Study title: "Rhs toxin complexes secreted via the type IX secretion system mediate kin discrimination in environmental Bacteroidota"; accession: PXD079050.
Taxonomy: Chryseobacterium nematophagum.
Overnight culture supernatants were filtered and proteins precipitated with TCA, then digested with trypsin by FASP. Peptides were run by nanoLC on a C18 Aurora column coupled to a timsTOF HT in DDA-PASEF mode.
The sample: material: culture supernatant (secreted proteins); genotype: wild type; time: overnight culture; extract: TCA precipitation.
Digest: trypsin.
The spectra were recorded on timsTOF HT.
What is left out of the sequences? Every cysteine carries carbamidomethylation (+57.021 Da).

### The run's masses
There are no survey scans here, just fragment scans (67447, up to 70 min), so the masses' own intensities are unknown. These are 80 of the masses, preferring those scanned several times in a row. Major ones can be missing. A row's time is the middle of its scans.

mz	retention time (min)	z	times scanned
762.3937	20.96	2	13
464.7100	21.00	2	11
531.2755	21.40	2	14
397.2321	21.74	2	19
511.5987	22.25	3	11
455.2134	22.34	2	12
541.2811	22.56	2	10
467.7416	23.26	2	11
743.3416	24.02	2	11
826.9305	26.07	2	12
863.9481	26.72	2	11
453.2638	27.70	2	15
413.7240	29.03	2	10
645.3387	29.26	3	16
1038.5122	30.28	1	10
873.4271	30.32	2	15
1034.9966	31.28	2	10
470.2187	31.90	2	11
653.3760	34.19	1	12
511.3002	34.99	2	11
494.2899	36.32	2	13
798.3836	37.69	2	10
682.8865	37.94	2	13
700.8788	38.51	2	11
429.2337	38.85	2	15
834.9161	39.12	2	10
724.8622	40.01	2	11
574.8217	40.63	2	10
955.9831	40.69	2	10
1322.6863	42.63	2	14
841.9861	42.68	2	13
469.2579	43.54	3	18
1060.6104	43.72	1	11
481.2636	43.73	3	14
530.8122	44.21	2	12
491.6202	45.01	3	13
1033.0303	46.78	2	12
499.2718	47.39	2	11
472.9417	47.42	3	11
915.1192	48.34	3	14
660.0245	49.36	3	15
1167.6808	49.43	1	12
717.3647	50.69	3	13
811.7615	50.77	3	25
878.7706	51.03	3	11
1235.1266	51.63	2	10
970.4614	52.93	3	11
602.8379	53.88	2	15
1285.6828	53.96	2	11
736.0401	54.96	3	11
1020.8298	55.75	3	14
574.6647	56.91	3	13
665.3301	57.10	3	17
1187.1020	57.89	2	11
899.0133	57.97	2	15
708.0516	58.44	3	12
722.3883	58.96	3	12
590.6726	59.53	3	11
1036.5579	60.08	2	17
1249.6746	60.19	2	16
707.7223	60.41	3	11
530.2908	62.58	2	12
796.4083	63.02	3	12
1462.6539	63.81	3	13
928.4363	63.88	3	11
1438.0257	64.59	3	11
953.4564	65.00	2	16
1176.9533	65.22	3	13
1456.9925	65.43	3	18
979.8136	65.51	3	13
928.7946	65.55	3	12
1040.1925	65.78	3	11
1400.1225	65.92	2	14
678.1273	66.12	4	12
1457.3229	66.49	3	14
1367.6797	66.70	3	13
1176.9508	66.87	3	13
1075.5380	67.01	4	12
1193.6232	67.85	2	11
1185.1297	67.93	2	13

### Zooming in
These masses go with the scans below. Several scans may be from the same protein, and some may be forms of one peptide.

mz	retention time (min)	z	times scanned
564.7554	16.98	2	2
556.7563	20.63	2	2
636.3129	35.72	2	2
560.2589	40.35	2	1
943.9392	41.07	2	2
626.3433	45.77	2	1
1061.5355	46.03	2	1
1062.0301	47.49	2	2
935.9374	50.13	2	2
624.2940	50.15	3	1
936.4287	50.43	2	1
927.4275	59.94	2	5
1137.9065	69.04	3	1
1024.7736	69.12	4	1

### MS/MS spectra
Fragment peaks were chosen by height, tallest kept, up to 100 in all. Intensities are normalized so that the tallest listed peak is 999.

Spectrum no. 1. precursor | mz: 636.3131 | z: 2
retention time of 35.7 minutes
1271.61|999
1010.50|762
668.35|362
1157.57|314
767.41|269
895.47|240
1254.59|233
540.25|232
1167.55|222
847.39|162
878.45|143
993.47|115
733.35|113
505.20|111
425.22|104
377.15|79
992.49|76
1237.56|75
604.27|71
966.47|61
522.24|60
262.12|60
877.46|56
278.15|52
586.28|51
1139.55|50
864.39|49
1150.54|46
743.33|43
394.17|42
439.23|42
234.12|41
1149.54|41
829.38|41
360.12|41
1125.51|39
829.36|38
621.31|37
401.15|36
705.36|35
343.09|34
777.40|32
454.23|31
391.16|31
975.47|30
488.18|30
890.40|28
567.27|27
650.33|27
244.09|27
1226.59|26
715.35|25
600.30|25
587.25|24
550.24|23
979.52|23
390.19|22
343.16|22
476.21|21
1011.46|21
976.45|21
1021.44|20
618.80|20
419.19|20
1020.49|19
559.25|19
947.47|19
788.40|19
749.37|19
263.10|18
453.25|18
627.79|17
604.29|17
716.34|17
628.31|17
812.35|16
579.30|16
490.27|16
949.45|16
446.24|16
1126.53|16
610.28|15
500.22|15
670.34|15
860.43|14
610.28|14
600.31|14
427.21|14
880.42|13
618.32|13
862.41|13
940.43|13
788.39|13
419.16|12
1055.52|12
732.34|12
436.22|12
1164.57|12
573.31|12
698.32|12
Leading candidate: NFDQVKDFMK
Assignment confidence: 99%
Fragment matches:
278.15: y2
425.22: y3
540.25: y4
668.35: y5
767.41: y6
895.47: y7
1010.50: y8
1157.57: y9
262.12: b2
377.15: b3
505.20: b4
604.27: b5
847.39: b7
1125.51: b9
522.24: y4-H2O
650.33: y5-H2O
877.46: y7-H2O
878.45: y7-NH3
439.23: y7-H2O 2+
992.49: y8-H2O
993.47: y8-NH3
1139.55: y9-H2O
360.12: b3-NH3
488.18: b4-NH3
587.25: b5-NH3
715.35: b6-NH3
829.38: b7-H2O
976.45: b8-H2O
234.12: a2
1271.61: prec
244.09: internal DQ
263.10: internal FD
391.16: internal FDQ
490.27: internal VKDF

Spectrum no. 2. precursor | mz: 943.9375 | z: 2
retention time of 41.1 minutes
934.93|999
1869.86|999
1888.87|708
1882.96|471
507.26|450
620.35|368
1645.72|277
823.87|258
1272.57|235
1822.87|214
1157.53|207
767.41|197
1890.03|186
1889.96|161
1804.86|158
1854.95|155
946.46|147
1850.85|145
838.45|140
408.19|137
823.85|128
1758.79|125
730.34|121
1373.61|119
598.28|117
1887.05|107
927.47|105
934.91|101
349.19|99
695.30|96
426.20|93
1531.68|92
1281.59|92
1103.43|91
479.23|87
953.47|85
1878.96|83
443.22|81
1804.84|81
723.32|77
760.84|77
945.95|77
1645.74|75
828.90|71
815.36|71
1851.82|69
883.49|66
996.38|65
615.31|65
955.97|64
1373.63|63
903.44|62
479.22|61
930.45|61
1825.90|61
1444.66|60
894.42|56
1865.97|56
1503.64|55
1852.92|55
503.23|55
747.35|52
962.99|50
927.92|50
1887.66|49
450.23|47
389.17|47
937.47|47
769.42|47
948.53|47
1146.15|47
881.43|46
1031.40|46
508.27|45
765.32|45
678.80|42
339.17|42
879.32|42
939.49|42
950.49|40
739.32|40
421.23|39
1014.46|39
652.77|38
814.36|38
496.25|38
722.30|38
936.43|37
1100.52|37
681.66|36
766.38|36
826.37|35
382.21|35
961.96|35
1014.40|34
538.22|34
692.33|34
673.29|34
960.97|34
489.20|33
Leading candidate: QIGGSATDGM(ox)DAFLGTMAK
Assignment confidence: 99%
Fragment matches:
349.19: y3
450.23: y4
507.26: y5
620.35: y6
767.41: y7
838.45: y8
953.47: y9
1100.52: y10
1157.53: y11
1272.57: y12
1373.61: y13
1444.66: y14
1531.68: y15
1645.72: y17
1758.79: y18
443.22: b5
615.31: b7
730.34: b8
936.43: y9-NH3
678.80: y13-NH3 2+
814.36: y17-H2O 2+
339.17: b4-NH3
426.20: b5-NH3
496.25: b6-H2O
598.28: b7-NH3
1031.40: b11-H2O
1103.43: b12-NH3
1373.63: b15-CH4SO
934.93: prec-H2O 2+

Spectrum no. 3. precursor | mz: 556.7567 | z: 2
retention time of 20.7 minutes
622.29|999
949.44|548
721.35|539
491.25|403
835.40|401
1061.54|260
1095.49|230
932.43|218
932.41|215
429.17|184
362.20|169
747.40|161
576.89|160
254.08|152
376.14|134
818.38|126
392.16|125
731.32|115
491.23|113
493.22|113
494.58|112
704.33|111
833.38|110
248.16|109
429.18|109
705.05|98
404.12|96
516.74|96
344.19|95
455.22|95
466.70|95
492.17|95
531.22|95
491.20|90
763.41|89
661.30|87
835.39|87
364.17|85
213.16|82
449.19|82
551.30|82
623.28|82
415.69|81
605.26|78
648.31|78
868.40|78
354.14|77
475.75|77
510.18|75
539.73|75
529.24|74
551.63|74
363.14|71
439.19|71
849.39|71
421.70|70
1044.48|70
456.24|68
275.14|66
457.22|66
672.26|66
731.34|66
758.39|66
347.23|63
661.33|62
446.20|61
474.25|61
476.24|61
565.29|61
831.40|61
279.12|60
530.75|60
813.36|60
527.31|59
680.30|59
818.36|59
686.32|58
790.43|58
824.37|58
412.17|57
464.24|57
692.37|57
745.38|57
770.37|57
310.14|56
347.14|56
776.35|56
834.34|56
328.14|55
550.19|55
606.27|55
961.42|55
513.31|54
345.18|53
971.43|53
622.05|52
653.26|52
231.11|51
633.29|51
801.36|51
Leading candidate: YNNVMENTK
Assignment confidence: 99%
Fragment matches:
248.16: y2
362.20: y3
491.25: y4
622.29: y5
721.35: y6
835.40: y7
949.44: y8
392.16: b3
491.23: b4
344.19: y3-H2O
345.18: y3-NH3
605.26: y5-NH3
704.33: y6-NH3
818.38: y7-NH3
932.41: y8-NH3
364.17: a3

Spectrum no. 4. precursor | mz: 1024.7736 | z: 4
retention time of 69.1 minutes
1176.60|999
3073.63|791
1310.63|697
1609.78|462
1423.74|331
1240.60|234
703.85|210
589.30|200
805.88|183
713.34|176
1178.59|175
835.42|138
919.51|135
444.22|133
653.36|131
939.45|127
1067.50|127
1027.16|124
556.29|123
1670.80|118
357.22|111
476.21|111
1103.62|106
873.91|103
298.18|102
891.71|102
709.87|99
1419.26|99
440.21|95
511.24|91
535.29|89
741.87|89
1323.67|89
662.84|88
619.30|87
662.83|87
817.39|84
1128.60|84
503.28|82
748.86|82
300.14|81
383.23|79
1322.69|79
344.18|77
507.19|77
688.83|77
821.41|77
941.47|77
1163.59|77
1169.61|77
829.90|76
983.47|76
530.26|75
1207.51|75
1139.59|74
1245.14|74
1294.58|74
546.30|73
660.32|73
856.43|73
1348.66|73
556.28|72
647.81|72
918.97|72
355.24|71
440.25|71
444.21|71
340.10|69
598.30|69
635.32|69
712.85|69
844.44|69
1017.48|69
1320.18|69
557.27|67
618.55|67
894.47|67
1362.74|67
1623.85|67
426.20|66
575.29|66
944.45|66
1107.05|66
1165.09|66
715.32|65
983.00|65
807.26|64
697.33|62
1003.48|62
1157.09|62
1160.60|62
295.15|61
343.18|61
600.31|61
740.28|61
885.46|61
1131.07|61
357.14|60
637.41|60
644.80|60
Leading candidate: TIDNPTAGNVQQALGELLETYVVSGTTFPANYEVSIQR
Assignment confidence: 90%
Fragment matches:
894.47: y7
1176.60: y10
1323.67: y11
712.85: y12 2+
835.42: y15 2+
1131.07: y20 2+
444.21: b4
713.34: b7
983.47: b10
1310.63: b13
1423.74: b14
1609.78: b16
703.85: y12-H2O 2+
1178.59: y21-H2O 2+
426.20: b4-H2O
344.18: internal LET
440.21: internal IDNP

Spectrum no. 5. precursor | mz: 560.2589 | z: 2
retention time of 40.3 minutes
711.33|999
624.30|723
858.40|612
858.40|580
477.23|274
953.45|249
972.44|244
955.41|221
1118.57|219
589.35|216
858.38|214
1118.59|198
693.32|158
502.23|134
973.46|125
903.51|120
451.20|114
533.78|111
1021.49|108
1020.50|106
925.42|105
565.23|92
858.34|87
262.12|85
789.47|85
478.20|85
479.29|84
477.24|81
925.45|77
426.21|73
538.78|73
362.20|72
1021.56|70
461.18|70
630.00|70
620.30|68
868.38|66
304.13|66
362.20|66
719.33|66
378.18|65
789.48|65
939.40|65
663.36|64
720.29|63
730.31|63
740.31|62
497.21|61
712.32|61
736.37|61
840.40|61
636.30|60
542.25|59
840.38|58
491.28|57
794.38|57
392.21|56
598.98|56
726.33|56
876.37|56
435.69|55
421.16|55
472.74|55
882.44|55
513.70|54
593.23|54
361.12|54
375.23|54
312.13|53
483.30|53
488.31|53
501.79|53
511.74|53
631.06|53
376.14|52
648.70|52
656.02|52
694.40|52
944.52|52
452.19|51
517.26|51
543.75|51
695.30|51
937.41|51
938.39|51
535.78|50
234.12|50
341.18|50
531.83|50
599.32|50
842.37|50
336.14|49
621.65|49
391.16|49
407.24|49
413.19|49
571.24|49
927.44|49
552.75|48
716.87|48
Leading candidate: FNFSFDNTK
Assignment confidence: 99%
Fragment matches:
362.20: y3
477.23: y4
624.30: y5
711.33: y6
858.40: y7
972.44: y8
262.12: b2
693.32: y6-H2O
840.38: y7-H2O
478.20: b4-H2O
740.31: b6-H2O
234.12: a2

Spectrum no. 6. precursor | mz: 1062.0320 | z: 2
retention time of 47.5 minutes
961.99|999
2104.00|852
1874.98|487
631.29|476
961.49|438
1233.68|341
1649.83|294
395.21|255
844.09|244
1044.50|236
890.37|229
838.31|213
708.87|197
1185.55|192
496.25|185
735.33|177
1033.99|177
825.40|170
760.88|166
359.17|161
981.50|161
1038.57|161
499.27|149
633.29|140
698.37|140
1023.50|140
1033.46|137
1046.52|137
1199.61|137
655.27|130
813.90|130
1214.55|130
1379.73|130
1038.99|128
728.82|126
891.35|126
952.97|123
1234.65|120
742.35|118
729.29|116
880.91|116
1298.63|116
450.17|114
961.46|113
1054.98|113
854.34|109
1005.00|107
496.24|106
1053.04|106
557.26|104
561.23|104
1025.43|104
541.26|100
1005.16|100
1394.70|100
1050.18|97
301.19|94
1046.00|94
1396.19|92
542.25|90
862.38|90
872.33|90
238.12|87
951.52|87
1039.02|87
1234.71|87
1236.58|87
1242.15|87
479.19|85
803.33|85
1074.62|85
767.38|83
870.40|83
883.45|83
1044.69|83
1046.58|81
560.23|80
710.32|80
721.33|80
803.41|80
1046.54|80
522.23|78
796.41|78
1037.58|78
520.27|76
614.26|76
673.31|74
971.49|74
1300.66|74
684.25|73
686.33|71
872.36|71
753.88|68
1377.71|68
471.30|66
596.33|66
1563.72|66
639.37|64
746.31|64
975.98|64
Leading candidate: NSPFNAN(deam)GSPVVIETVTYGR
Assignment confidence: 55%
Other possibilities: NSPFN(deam)ANGSPVVIETVTYGR, 35%
Positional isomers that this scan does not fully resolve.
Fragment matches, taking the likeliest candidate:
395.21: y3
496.25: y4
825.40: y7
1037.58: y9
1233.68: y11
961.49: y18 2+
1005.00: y19 2+
631.29: b6
746.31: b7
803.33: b8
890.37: b9
1185.55: b12
1298.63: b13
952.97: y18-NH3 2+
614.26: b6-NH3
729.29: b7-NH3
872.36: b9-H2O
359.17: internal PFN
639.37: internal PVVIET
961.99: y18 2+ iso1

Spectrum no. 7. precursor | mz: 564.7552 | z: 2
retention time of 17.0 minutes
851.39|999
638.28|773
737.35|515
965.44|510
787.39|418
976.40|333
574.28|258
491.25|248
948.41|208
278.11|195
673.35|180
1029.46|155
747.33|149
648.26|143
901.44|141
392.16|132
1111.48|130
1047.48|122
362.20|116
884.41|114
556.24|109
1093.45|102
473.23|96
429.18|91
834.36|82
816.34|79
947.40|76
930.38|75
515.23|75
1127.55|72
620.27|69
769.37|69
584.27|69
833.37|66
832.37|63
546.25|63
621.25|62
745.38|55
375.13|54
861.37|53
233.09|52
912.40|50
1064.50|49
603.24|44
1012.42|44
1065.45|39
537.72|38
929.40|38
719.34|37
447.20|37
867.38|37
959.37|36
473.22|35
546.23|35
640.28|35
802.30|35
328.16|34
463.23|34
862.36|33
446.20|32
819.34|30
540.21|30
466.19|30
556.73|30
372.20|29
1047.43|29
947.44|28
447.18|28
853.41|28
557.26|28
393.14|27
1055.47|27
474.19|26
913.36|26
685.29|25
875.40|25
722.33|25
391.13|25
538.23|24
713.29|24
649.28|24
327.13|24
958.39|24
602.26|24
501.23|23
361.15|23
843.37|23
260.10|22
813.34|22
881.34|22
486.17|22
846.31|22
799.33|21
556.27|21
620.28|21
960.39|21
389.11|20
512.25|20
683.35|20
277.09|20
Against scan 3, the neutral mass is about 16.00 Da heavier. Shared peaks include scan 3's b3, y3 and y4. Shifted by that mass: scan 3's y5 to 638.28, y6 to 737.35, y7 to 851.39, y8 to 965.44.
Leading candidate: YNNVM(ox)ENTK
Assignment confidence: 99%
Fragment matches:
362.20: y3
491.25: y4
638.28: y5
737.35: y6
851.39: y7
965.44: y8
278.11: b2
392.16: b3
881.34: b7
473.23: y4-H2O
574.28: y5-CH4SO
620.27: y5-H2O
621.25: y5-NH3
673.35: y6-CH4SO
719.34: y6-H2O
787.39: y7-CH4SO
834.36: y7-NH3
901.44: y8-CH4SO
947.44: y8-H2O
948.41: y8-NH3
260.10: b2-H2O
375.13: b3-NH3
473.22: b4-H2O
474.19: b4-NH3
556.24: prec-NH3 2+
277.09: internal M(ox)E
328.16: internal NNV
391.13: internal M(ox)EN

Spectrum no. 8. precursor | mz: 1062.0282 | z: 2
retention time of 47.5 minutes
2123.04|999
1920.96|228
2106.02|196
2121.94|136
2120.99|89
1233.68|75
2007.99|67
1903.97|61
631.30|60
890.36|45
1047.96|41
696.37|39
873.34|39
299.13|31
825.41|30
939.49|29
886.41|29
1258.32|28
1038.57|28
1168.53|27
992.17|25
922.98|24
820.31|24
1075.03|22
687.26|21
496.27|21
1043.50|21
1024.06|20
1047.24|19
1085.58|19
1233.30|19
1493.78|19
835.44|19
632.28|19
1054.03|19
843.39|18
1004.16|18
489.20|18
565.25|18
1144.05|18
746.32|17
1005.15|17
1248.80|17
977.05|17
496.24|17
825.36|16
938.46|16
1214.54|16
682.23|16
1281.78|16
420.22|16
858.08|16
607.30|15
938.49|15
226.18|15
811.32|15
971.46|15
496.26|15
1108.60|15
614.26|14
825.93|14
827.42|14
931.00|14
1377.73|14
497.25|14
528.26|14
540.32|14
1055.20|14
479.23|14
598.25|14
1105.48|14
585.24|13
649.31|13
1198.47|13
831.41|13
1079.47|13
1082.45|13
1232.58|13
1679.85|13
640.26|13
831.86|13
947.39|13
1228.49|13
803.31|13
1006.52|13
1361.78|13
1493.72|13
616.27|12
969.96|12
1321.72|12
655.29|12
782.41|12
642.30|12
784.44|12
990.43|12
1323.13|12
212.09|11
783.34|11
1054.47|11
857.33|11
Leading candidate: NSPFNAN(deam)GSPVVIETVTYGR
Assignment confidence: 55%
Other possibilities: NSPFN(deam)ANGSPVVIETVTYGR, 15%; N(deam)SPFNANGSPVVIETVTYGR, 10%
Positional isomers that this scan does not fully resolve.
Fragment matches, taking the likeliest candidate:
496.26: y4
696.37: y6
825.41: y7
938.49: y8
1233.68: y11
1377.73: y13
782.41: y15 2+
299.13: b3
631.30: b6
746.32: b7
890.36: b9
479.23: y4-NH3
1903.97: y18-H2O
614.26: b6-NH3
873.34: b9-NH3
1168.53: b12-NH3
2123.04: prec

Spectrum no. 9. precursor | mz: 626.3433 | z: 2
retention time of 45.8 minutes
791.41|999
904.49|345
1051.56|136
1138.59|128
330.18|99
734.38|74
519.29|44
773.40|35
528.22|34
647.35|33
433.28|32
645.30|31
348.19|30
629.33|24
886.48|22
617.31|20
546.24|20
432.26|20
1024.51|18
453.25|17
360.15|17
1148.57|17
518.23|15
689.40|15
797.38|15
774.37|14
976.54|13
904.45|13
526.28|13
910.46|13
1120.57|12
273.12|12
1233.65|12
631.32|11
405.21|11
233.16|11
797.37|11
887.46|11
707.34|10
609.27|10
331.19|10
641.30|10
Leading candidate: LSFIGSQSWVK
Assignment confidence: 99%
Fragment matches:
432.26: y3
519.29: y4
647.35: y5
734.38: y6
791.41: y7
904.49: y8
1051.56: y9
526.28: y9 2+
1138.59: y10
348.19: b3
773.40: y7-H2O
774.37: y7-NH3
886.48: y8-H2O
887.46: y8-NH3
330.18: b3-H2O
360.15: internal GSQS
405.21: internal SFIG

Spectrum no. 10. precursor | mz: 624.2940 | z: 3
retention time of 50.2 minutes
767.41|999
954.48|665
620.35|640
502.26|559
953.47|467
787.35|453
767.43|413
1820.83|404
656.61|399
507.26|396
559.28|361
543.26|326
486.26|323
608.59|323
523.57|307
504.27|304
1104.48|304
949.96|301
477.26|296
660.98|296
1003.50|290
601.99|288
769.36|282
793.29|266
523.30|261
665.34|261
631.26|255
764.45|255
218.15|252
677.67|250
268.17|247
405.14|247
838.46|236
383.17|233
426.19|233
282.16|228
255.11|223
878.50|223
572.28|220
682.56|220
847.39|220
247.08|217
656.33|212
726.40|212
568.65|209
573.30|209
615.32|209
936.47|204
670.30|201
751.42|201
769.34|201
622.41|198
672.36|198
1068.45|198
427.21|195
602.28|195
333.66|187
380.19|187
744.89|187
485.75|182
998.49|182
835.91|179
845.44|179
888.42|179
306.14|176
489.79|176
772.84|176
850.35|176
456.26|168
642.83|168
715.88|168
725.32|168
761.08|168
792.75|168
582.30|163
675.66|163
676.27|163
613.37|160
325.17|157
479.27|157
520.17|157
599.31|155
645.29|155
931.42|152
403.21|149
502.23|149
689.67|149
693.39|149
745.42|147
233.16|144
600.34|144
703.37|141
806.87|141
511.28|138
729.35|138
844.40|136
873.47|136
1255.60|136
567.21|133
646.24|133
Compared with scan 2, this peptide measures about 16.00 Da lighter. Shared peaks include that scan's b7, y5, y6, y7, y8 and y9.
Leading candidate: QIGGSATDGMDAFLGTMAK
Assignment confidence: 90%
Fragment matches:
218.15: y2
507.26: y5
620.35: y6
767.41: y7
838.46: y8
953.47: y9
615.32: b7
787.35: b9
1104.48: b12
670.30: y13-H2O 2+
806.87: y17-NH3 2+
426.19: b5-NH3
769.34: b9-H2O

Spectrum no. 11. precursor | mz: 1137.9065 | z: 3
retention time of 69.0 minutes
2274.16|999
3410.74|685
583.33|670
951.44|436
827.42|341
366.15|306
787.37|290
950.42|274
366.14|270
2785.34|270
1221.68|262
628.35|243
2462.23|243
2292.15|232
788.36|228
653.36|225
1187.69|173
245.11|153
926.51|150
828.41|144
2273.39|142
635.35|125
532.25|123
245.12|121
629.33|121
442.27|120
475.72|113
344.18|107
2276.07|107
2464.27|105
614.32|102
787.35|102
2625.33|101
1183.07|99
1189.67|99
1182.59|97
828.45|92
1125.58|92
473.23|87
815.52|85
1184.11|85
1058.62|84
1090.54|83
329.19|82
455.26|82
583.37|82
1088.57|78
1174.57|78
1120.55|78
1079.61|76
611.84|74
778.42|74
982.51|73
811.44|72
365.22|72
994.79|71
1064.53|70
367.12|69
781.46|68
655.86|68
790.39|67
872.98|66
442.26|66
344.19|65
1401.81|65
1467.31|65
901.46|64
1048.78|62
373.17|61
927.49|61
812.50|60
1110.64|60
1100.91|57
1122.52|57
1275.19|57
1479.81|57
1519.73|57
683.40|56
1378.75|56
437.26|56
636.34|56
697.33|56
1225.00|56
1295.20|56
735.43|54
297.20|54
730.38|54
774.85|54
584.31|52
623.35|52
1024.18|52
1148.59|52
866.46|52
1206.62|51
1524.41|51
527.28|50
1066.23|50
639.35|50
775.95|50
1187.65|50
Leading candidate: TNIIWPGSFIQSETFLTENLAVYPTGENNR
Assignment confidence: 60%
Fragment matches:
532.25: y4
787.37: y7
950.42: y8
475.72: y8 2+
1120.55: y10
329.19: b3
442.27: b4
628.35: b5
2292.15: b20
2462.23: b22
2625.33: b23
2274.16: b20-H2O
344.18: internal LTE

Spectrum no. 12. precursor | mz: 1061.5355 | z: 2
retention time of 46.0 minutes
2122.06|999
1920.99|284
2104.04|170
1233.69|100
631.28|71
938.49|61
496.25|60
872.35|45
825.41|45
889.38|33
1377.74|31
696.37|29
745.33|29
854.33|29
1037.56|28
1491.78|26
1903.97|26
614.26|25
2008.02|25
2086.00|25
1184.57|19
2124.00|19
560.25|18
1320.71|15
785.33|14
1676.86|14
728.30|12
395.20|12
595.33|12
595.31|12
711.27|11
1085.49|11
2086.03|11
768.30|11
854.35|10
Leading candidate: NSPFNANGSPVVIETVTYGR
Assignment confidence: 99%
Fragment matches:
395.20: y3
496.25: y4
595.33: y5
696.37: y6
825.41: y7
938.49: y8
1037.56: y9
1233.69: y11
1320.71: y12
1377.74: y13
1491.78: y14
1676.86: y16
1920.99: y18
2008.02: y19
560.25: b5
631.28: b6
745.33: b7
889.38: b9
1085.49: b11
1184.57: b12
1903.97: y18-NH3
614.26: b6-NH3
728.30: b7-NH3
785.33: b8-NH3
872.35: b9-NH3
2122.06: prec

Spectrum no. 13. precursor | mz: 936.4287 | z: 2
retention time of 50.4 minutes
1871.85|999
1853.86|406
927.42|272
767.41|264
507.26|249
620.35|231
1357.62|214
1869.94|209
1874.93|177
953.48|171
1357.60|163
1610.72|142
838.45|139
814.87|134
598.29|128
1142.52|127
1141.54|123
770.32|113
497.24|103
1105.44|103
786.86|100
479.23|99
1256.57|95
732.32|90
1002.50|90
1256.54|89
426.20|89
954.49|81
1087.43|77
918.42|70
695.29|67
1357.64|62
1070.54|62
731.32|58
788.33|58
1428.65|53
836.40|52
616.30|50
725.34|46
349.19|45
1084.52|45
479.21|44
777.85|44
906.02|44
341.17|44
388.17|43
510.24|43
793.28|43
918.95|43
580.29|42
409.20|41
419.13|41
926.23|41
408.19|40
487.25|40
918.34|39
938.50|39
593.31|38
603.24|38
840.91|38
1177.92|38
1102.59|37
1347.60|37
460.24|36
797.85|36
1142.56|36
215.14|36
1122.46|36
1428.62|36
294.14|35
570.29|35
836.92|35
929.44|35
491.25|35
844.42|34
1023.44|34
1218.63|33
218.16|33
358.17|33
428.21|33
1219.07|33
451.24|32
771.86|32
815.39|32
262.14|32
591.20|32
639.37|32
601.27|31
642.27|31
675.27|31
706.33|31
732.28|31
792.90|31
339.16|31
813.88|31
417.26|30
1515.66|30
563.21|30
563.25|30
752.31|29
Relative to scan 10, the neutral mass is about 0.98 Da heavier. Shared peaks include that scan's y5, y6, y7, y8 and y9. Shifted by that mass: scan 10's b7 to 616.30, b9 to 788.33, b12 to 1105.44.
Leading candidate: Q(deam)IGGSATDGMDAFLGTMAK
Assignment confidence: 99%
Fragment matches:
349.19: y3
507.26: y5
620.35: y6
767.41: y7
838.45: y8
953.48: y9
1084.52: y10
1141.54: y11
1256.57: y12
1357.62: y13
1428.65: y14
1515.66: y15
786.86: y16 2+
616.30: b7
731.32: b8
788.33: b9
1105.44: b12
706.33: y14-NH3 2+
777.85: y16-H2O 2+
339.16: b4-H2O
426.20: b5-H2O
497.24: b6-H2O
598.29: b7-H2O
770.32: b9-H2O
1087.43: b12-H2O
1347.60: b14-H2O
215.14: a2
927.42: prec-H2O 2+
1871.85: prec

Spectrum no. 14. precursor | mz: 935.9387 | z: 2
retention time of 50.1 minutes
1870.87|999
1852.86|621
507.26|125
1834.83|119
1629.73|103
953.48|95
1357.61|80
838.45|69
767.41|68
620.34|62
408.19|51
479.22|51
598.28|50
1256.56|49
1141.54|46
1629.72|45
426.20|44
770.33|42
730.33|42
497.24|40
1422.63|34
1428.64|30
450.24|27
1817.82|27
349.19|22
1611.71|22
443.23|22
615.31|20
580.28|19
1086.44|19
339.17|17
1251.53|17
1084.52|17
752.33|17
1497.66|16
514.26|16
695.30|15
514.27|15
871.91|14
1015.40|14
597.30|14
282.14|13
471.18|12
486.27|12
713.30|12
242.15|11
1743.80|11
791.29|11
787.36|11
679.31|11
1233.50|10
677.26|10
Same neutral mass as scan 10, in a different charge state and at about the same time. Shared peaks include scan 10's b7, b9, y5, y6, y7, y8 and y9.
Leading candidate: QIGGSATDGMDAFLGTMAK
Assignment confidence: 99%
Fragment matches:
349.19: y3
450.24: y4
507.26: y5
620.34: y6
767.41: y7
838.45: y8
953.48: y9
1084.52: y10
1141.54: y11
1256.56: y12
1357.61: y13
679.31: y13 2+
1428.64: y14
1629.73: y17
871.91: y18 2+
242.15: b2
443.23: b5
514.26: b6
615.31: b7
730.33: b8
787.36: b9
1251.53: b13
1497.66: y15-H2O
1611.71: y17-H2O
282.14: b3-NH3
339.17: b4-NH3
426.20: b5-NH3
497.24: b6-NH3
597.30: b7-H2O
598.28: b7-NH3
713.30: b8-NH3
770.33: b9-NH3
1015.40: b11-H2O
1086.44: b12-H2O
486.27: a6
1870.87: prec

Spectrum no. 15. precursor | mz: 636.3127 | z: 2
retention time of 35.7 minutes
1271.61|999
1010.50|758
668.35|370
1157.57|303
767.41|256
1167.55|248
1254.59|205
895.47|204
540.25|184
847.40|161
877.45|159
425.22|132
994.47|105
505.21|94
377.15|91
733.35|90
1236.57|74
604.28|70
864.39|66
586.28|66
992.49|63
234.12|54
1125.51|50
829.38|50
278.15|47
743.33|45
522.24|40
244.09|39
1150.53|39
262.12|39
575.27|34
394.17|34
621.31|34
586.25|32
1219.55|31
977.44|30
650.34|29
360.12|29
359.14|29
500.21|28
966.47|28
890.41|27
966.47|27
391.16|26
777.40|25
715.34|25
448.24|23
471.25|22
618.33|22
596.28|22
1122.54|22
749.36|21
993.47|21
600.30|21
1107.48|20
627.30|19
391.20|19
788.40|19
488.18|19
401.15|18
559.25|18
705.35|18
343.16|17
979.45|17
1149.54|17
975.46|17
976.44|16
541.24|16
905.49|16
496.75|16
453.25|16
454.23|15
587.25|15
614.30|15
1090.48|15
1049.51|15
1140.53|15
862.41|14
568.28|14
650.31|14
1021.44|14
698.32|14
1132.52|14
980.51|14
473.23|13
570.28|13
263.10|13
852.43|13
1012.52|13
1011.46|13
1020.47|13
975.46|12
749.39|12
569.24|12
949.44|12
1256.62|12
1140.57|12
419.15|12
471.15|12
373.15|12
Same precursor as scan 1 and at about the same time. The peaks in common include that scan's y2, y3, y4, y5, y6, y7, y8 and y9.
Leading candidate: NFDQVKDFMK
Assignment confidence: 99%
Fragment matches:
278.15: y2
425.22: y3
540.25: y4
668.35: y5
767.41: y6
895.47: y7
448.24: y7 2+
1010.50: y8
1157.57: y9
262.12: b2
377.15: b3
505.21: b4
604.28: b5
847.40: b7
994.47: b8
1125.51: b9
522.24: y4-H2O
650.34: y5-H2O
992.49: y8-H2O
993.47: y8-NH3
496.75: y8-H2O 2+
570.28: y9-H2O 2+
359.14: b3-H2O
360.12: b3-NH3
488.18: b4-NH3
587.25: b5-NH3
715.34: b6-NH3
977.44: b8-NH3
234.12: a2
966.47: a8
627.30: prec-H2O 2+
1271.61: prec
343.16: internal DQV
391.16: internal FDQ
391.20: internal KDF
471.25: internal DQVK

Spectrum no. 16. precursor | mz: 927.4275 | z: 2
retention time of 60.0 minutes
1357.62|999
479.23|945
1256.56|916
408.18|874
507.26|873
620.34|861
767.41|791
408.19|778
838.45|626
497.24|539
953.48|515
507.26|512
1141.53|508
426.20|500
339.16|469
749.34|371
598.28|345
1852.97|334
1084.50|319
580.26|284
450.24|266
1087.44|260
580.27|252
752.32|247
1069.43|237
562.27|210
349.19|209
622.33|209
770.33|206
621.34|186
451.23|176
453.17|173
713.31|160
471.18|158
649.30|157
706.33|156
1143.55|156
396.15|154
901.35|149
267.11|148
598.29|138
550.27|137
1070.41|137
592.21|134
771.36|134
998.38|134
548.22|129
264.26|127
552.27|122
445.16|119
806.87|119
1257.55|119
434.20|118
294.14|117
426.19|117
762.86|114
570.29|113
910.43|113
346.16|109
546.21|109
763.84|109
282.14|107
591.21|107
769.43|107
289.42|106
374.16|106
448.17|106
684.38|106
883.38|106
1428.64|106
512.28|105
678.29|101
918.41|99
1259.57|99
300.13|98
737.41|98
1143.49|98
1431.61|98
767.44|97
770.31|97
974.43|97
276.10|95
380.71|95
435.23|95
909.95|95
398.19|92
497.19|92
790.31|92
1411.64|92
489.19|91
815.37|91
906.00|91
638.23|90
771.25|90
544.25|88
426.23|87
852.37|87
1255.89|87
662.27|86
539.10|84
Against scan 10, the neutral mass is about 17.02 Da lighter. Recurring here: that scan's y5, y6, y7, y8 and y9. Moved by the same mass: that scan's b9 to 770.33, b12 to 1087.44.
Leading candidate: (pyro)-QIGGSATDGMDAFLGTMAK
Assignment confidence: 99%
Fragment matches:
349.19: y3
450.24: y4
507.26: y5
620.34: y6
767.41: y7
838.45: y8
953.48: y9
1084.50: y10
1141.53: y11
1256.56: y12
1357.62: y13
1428.64: y14
815.37: y17 2+
282.14: b3
339.16: b4
426.20: b5
497.24: b6
598.28: b7
713.31: b8
770.33: b9
1087.44: b12
562.27: y11-H2O 2+
1411.64: y14-NH3
706.33: y14-NH3 2+
749.34: y15-H2O 2+
806.87: y17-NH3 2+
408.18: b5-H2O
479.23: b6-H2O
580.27: b7-H2O
752.32: b9-H2O
883.38: b10-H2O
998.38: b11-H2O
1069.43: b12-H2O
1070.41: b12-NH3
918.41: prec-H2O 2+

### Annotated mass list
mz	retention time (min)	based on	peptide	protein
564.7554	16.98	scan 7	YNNVM(ox)ENTK	Thiol-activated cytolysin (A0A3M7LD21)
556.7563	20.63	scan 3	YNNVMENTK	Thiol-activated cytolysin (A0A3M7LD21)
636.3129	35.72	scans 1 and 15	NFDQVKDFMK	Thiol-activated cytolysin (A0A3M7LD21)
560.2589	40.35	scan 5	FNFSFDNTK	Thiol-activated cytolysin (A0A3M7LD21)
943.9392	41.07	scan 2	QIGGSATDGM(ox)DAFLGTMAK	Thiol-activated cytolysin (A0A3M7LD21)
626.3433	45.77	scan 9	LSFIGSQSWVK	Thiol-activated cytolysin (A0A3M7LD21)
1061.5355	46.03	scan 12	NSPFNANGSPVVIETVTYGR	Thiol-activated cytolysin (A0A3M7LD21)
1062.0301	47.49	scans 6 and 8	NSPFNAN(deam)GSPVVIETVTYGR (site uncertain)	Thiol-activated cytolysin (A0A3M7LD21)
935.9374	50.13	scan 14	QIGGSATDGMDAFLGTMAK	Thiol-activated cytolysin (A0A3M7LD21)
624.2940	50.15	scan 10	QIGGSATDGMDAFLGTMAK	Thiol-activated cytolysin (A0A3M7LD21)
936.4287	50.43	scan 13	Q(deam)IGGSATDGMDAFLGTMAK	Thiol-activated cytolysin (A0A3M7LD21)
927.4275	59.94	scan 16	(pyro)-QIGGSATDGMDAFLGTMAK	Thiol-activated cytolysin (A0A3M7LD21)
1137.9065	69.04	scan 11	TNIIWPGSFIQSETFLTENLAVYPTGENNR (uncertain)	Thiol-activated cytolysin (A0A3M7LD21), if the peptide is right
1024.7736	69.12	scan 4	TIDNPTAGNVQQALGELLETYVVSGTTFPANYEVSIQR	Thiol-activated cytolysin (A0A3M7LD21)

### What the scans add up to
- Scans 1, 2, 3, 4, 5, 6, 7, 9, 10, 12, 13, 14, 15 and 16: 7 peptides of Thiol-activated cytolysin (D1632_06860, A0A3M7LD21). These scans cover residues 140-177, 203-211, 233-263, 301-309 and 314-342 of its 537 residues. Scans 8 and 11 may belong here too.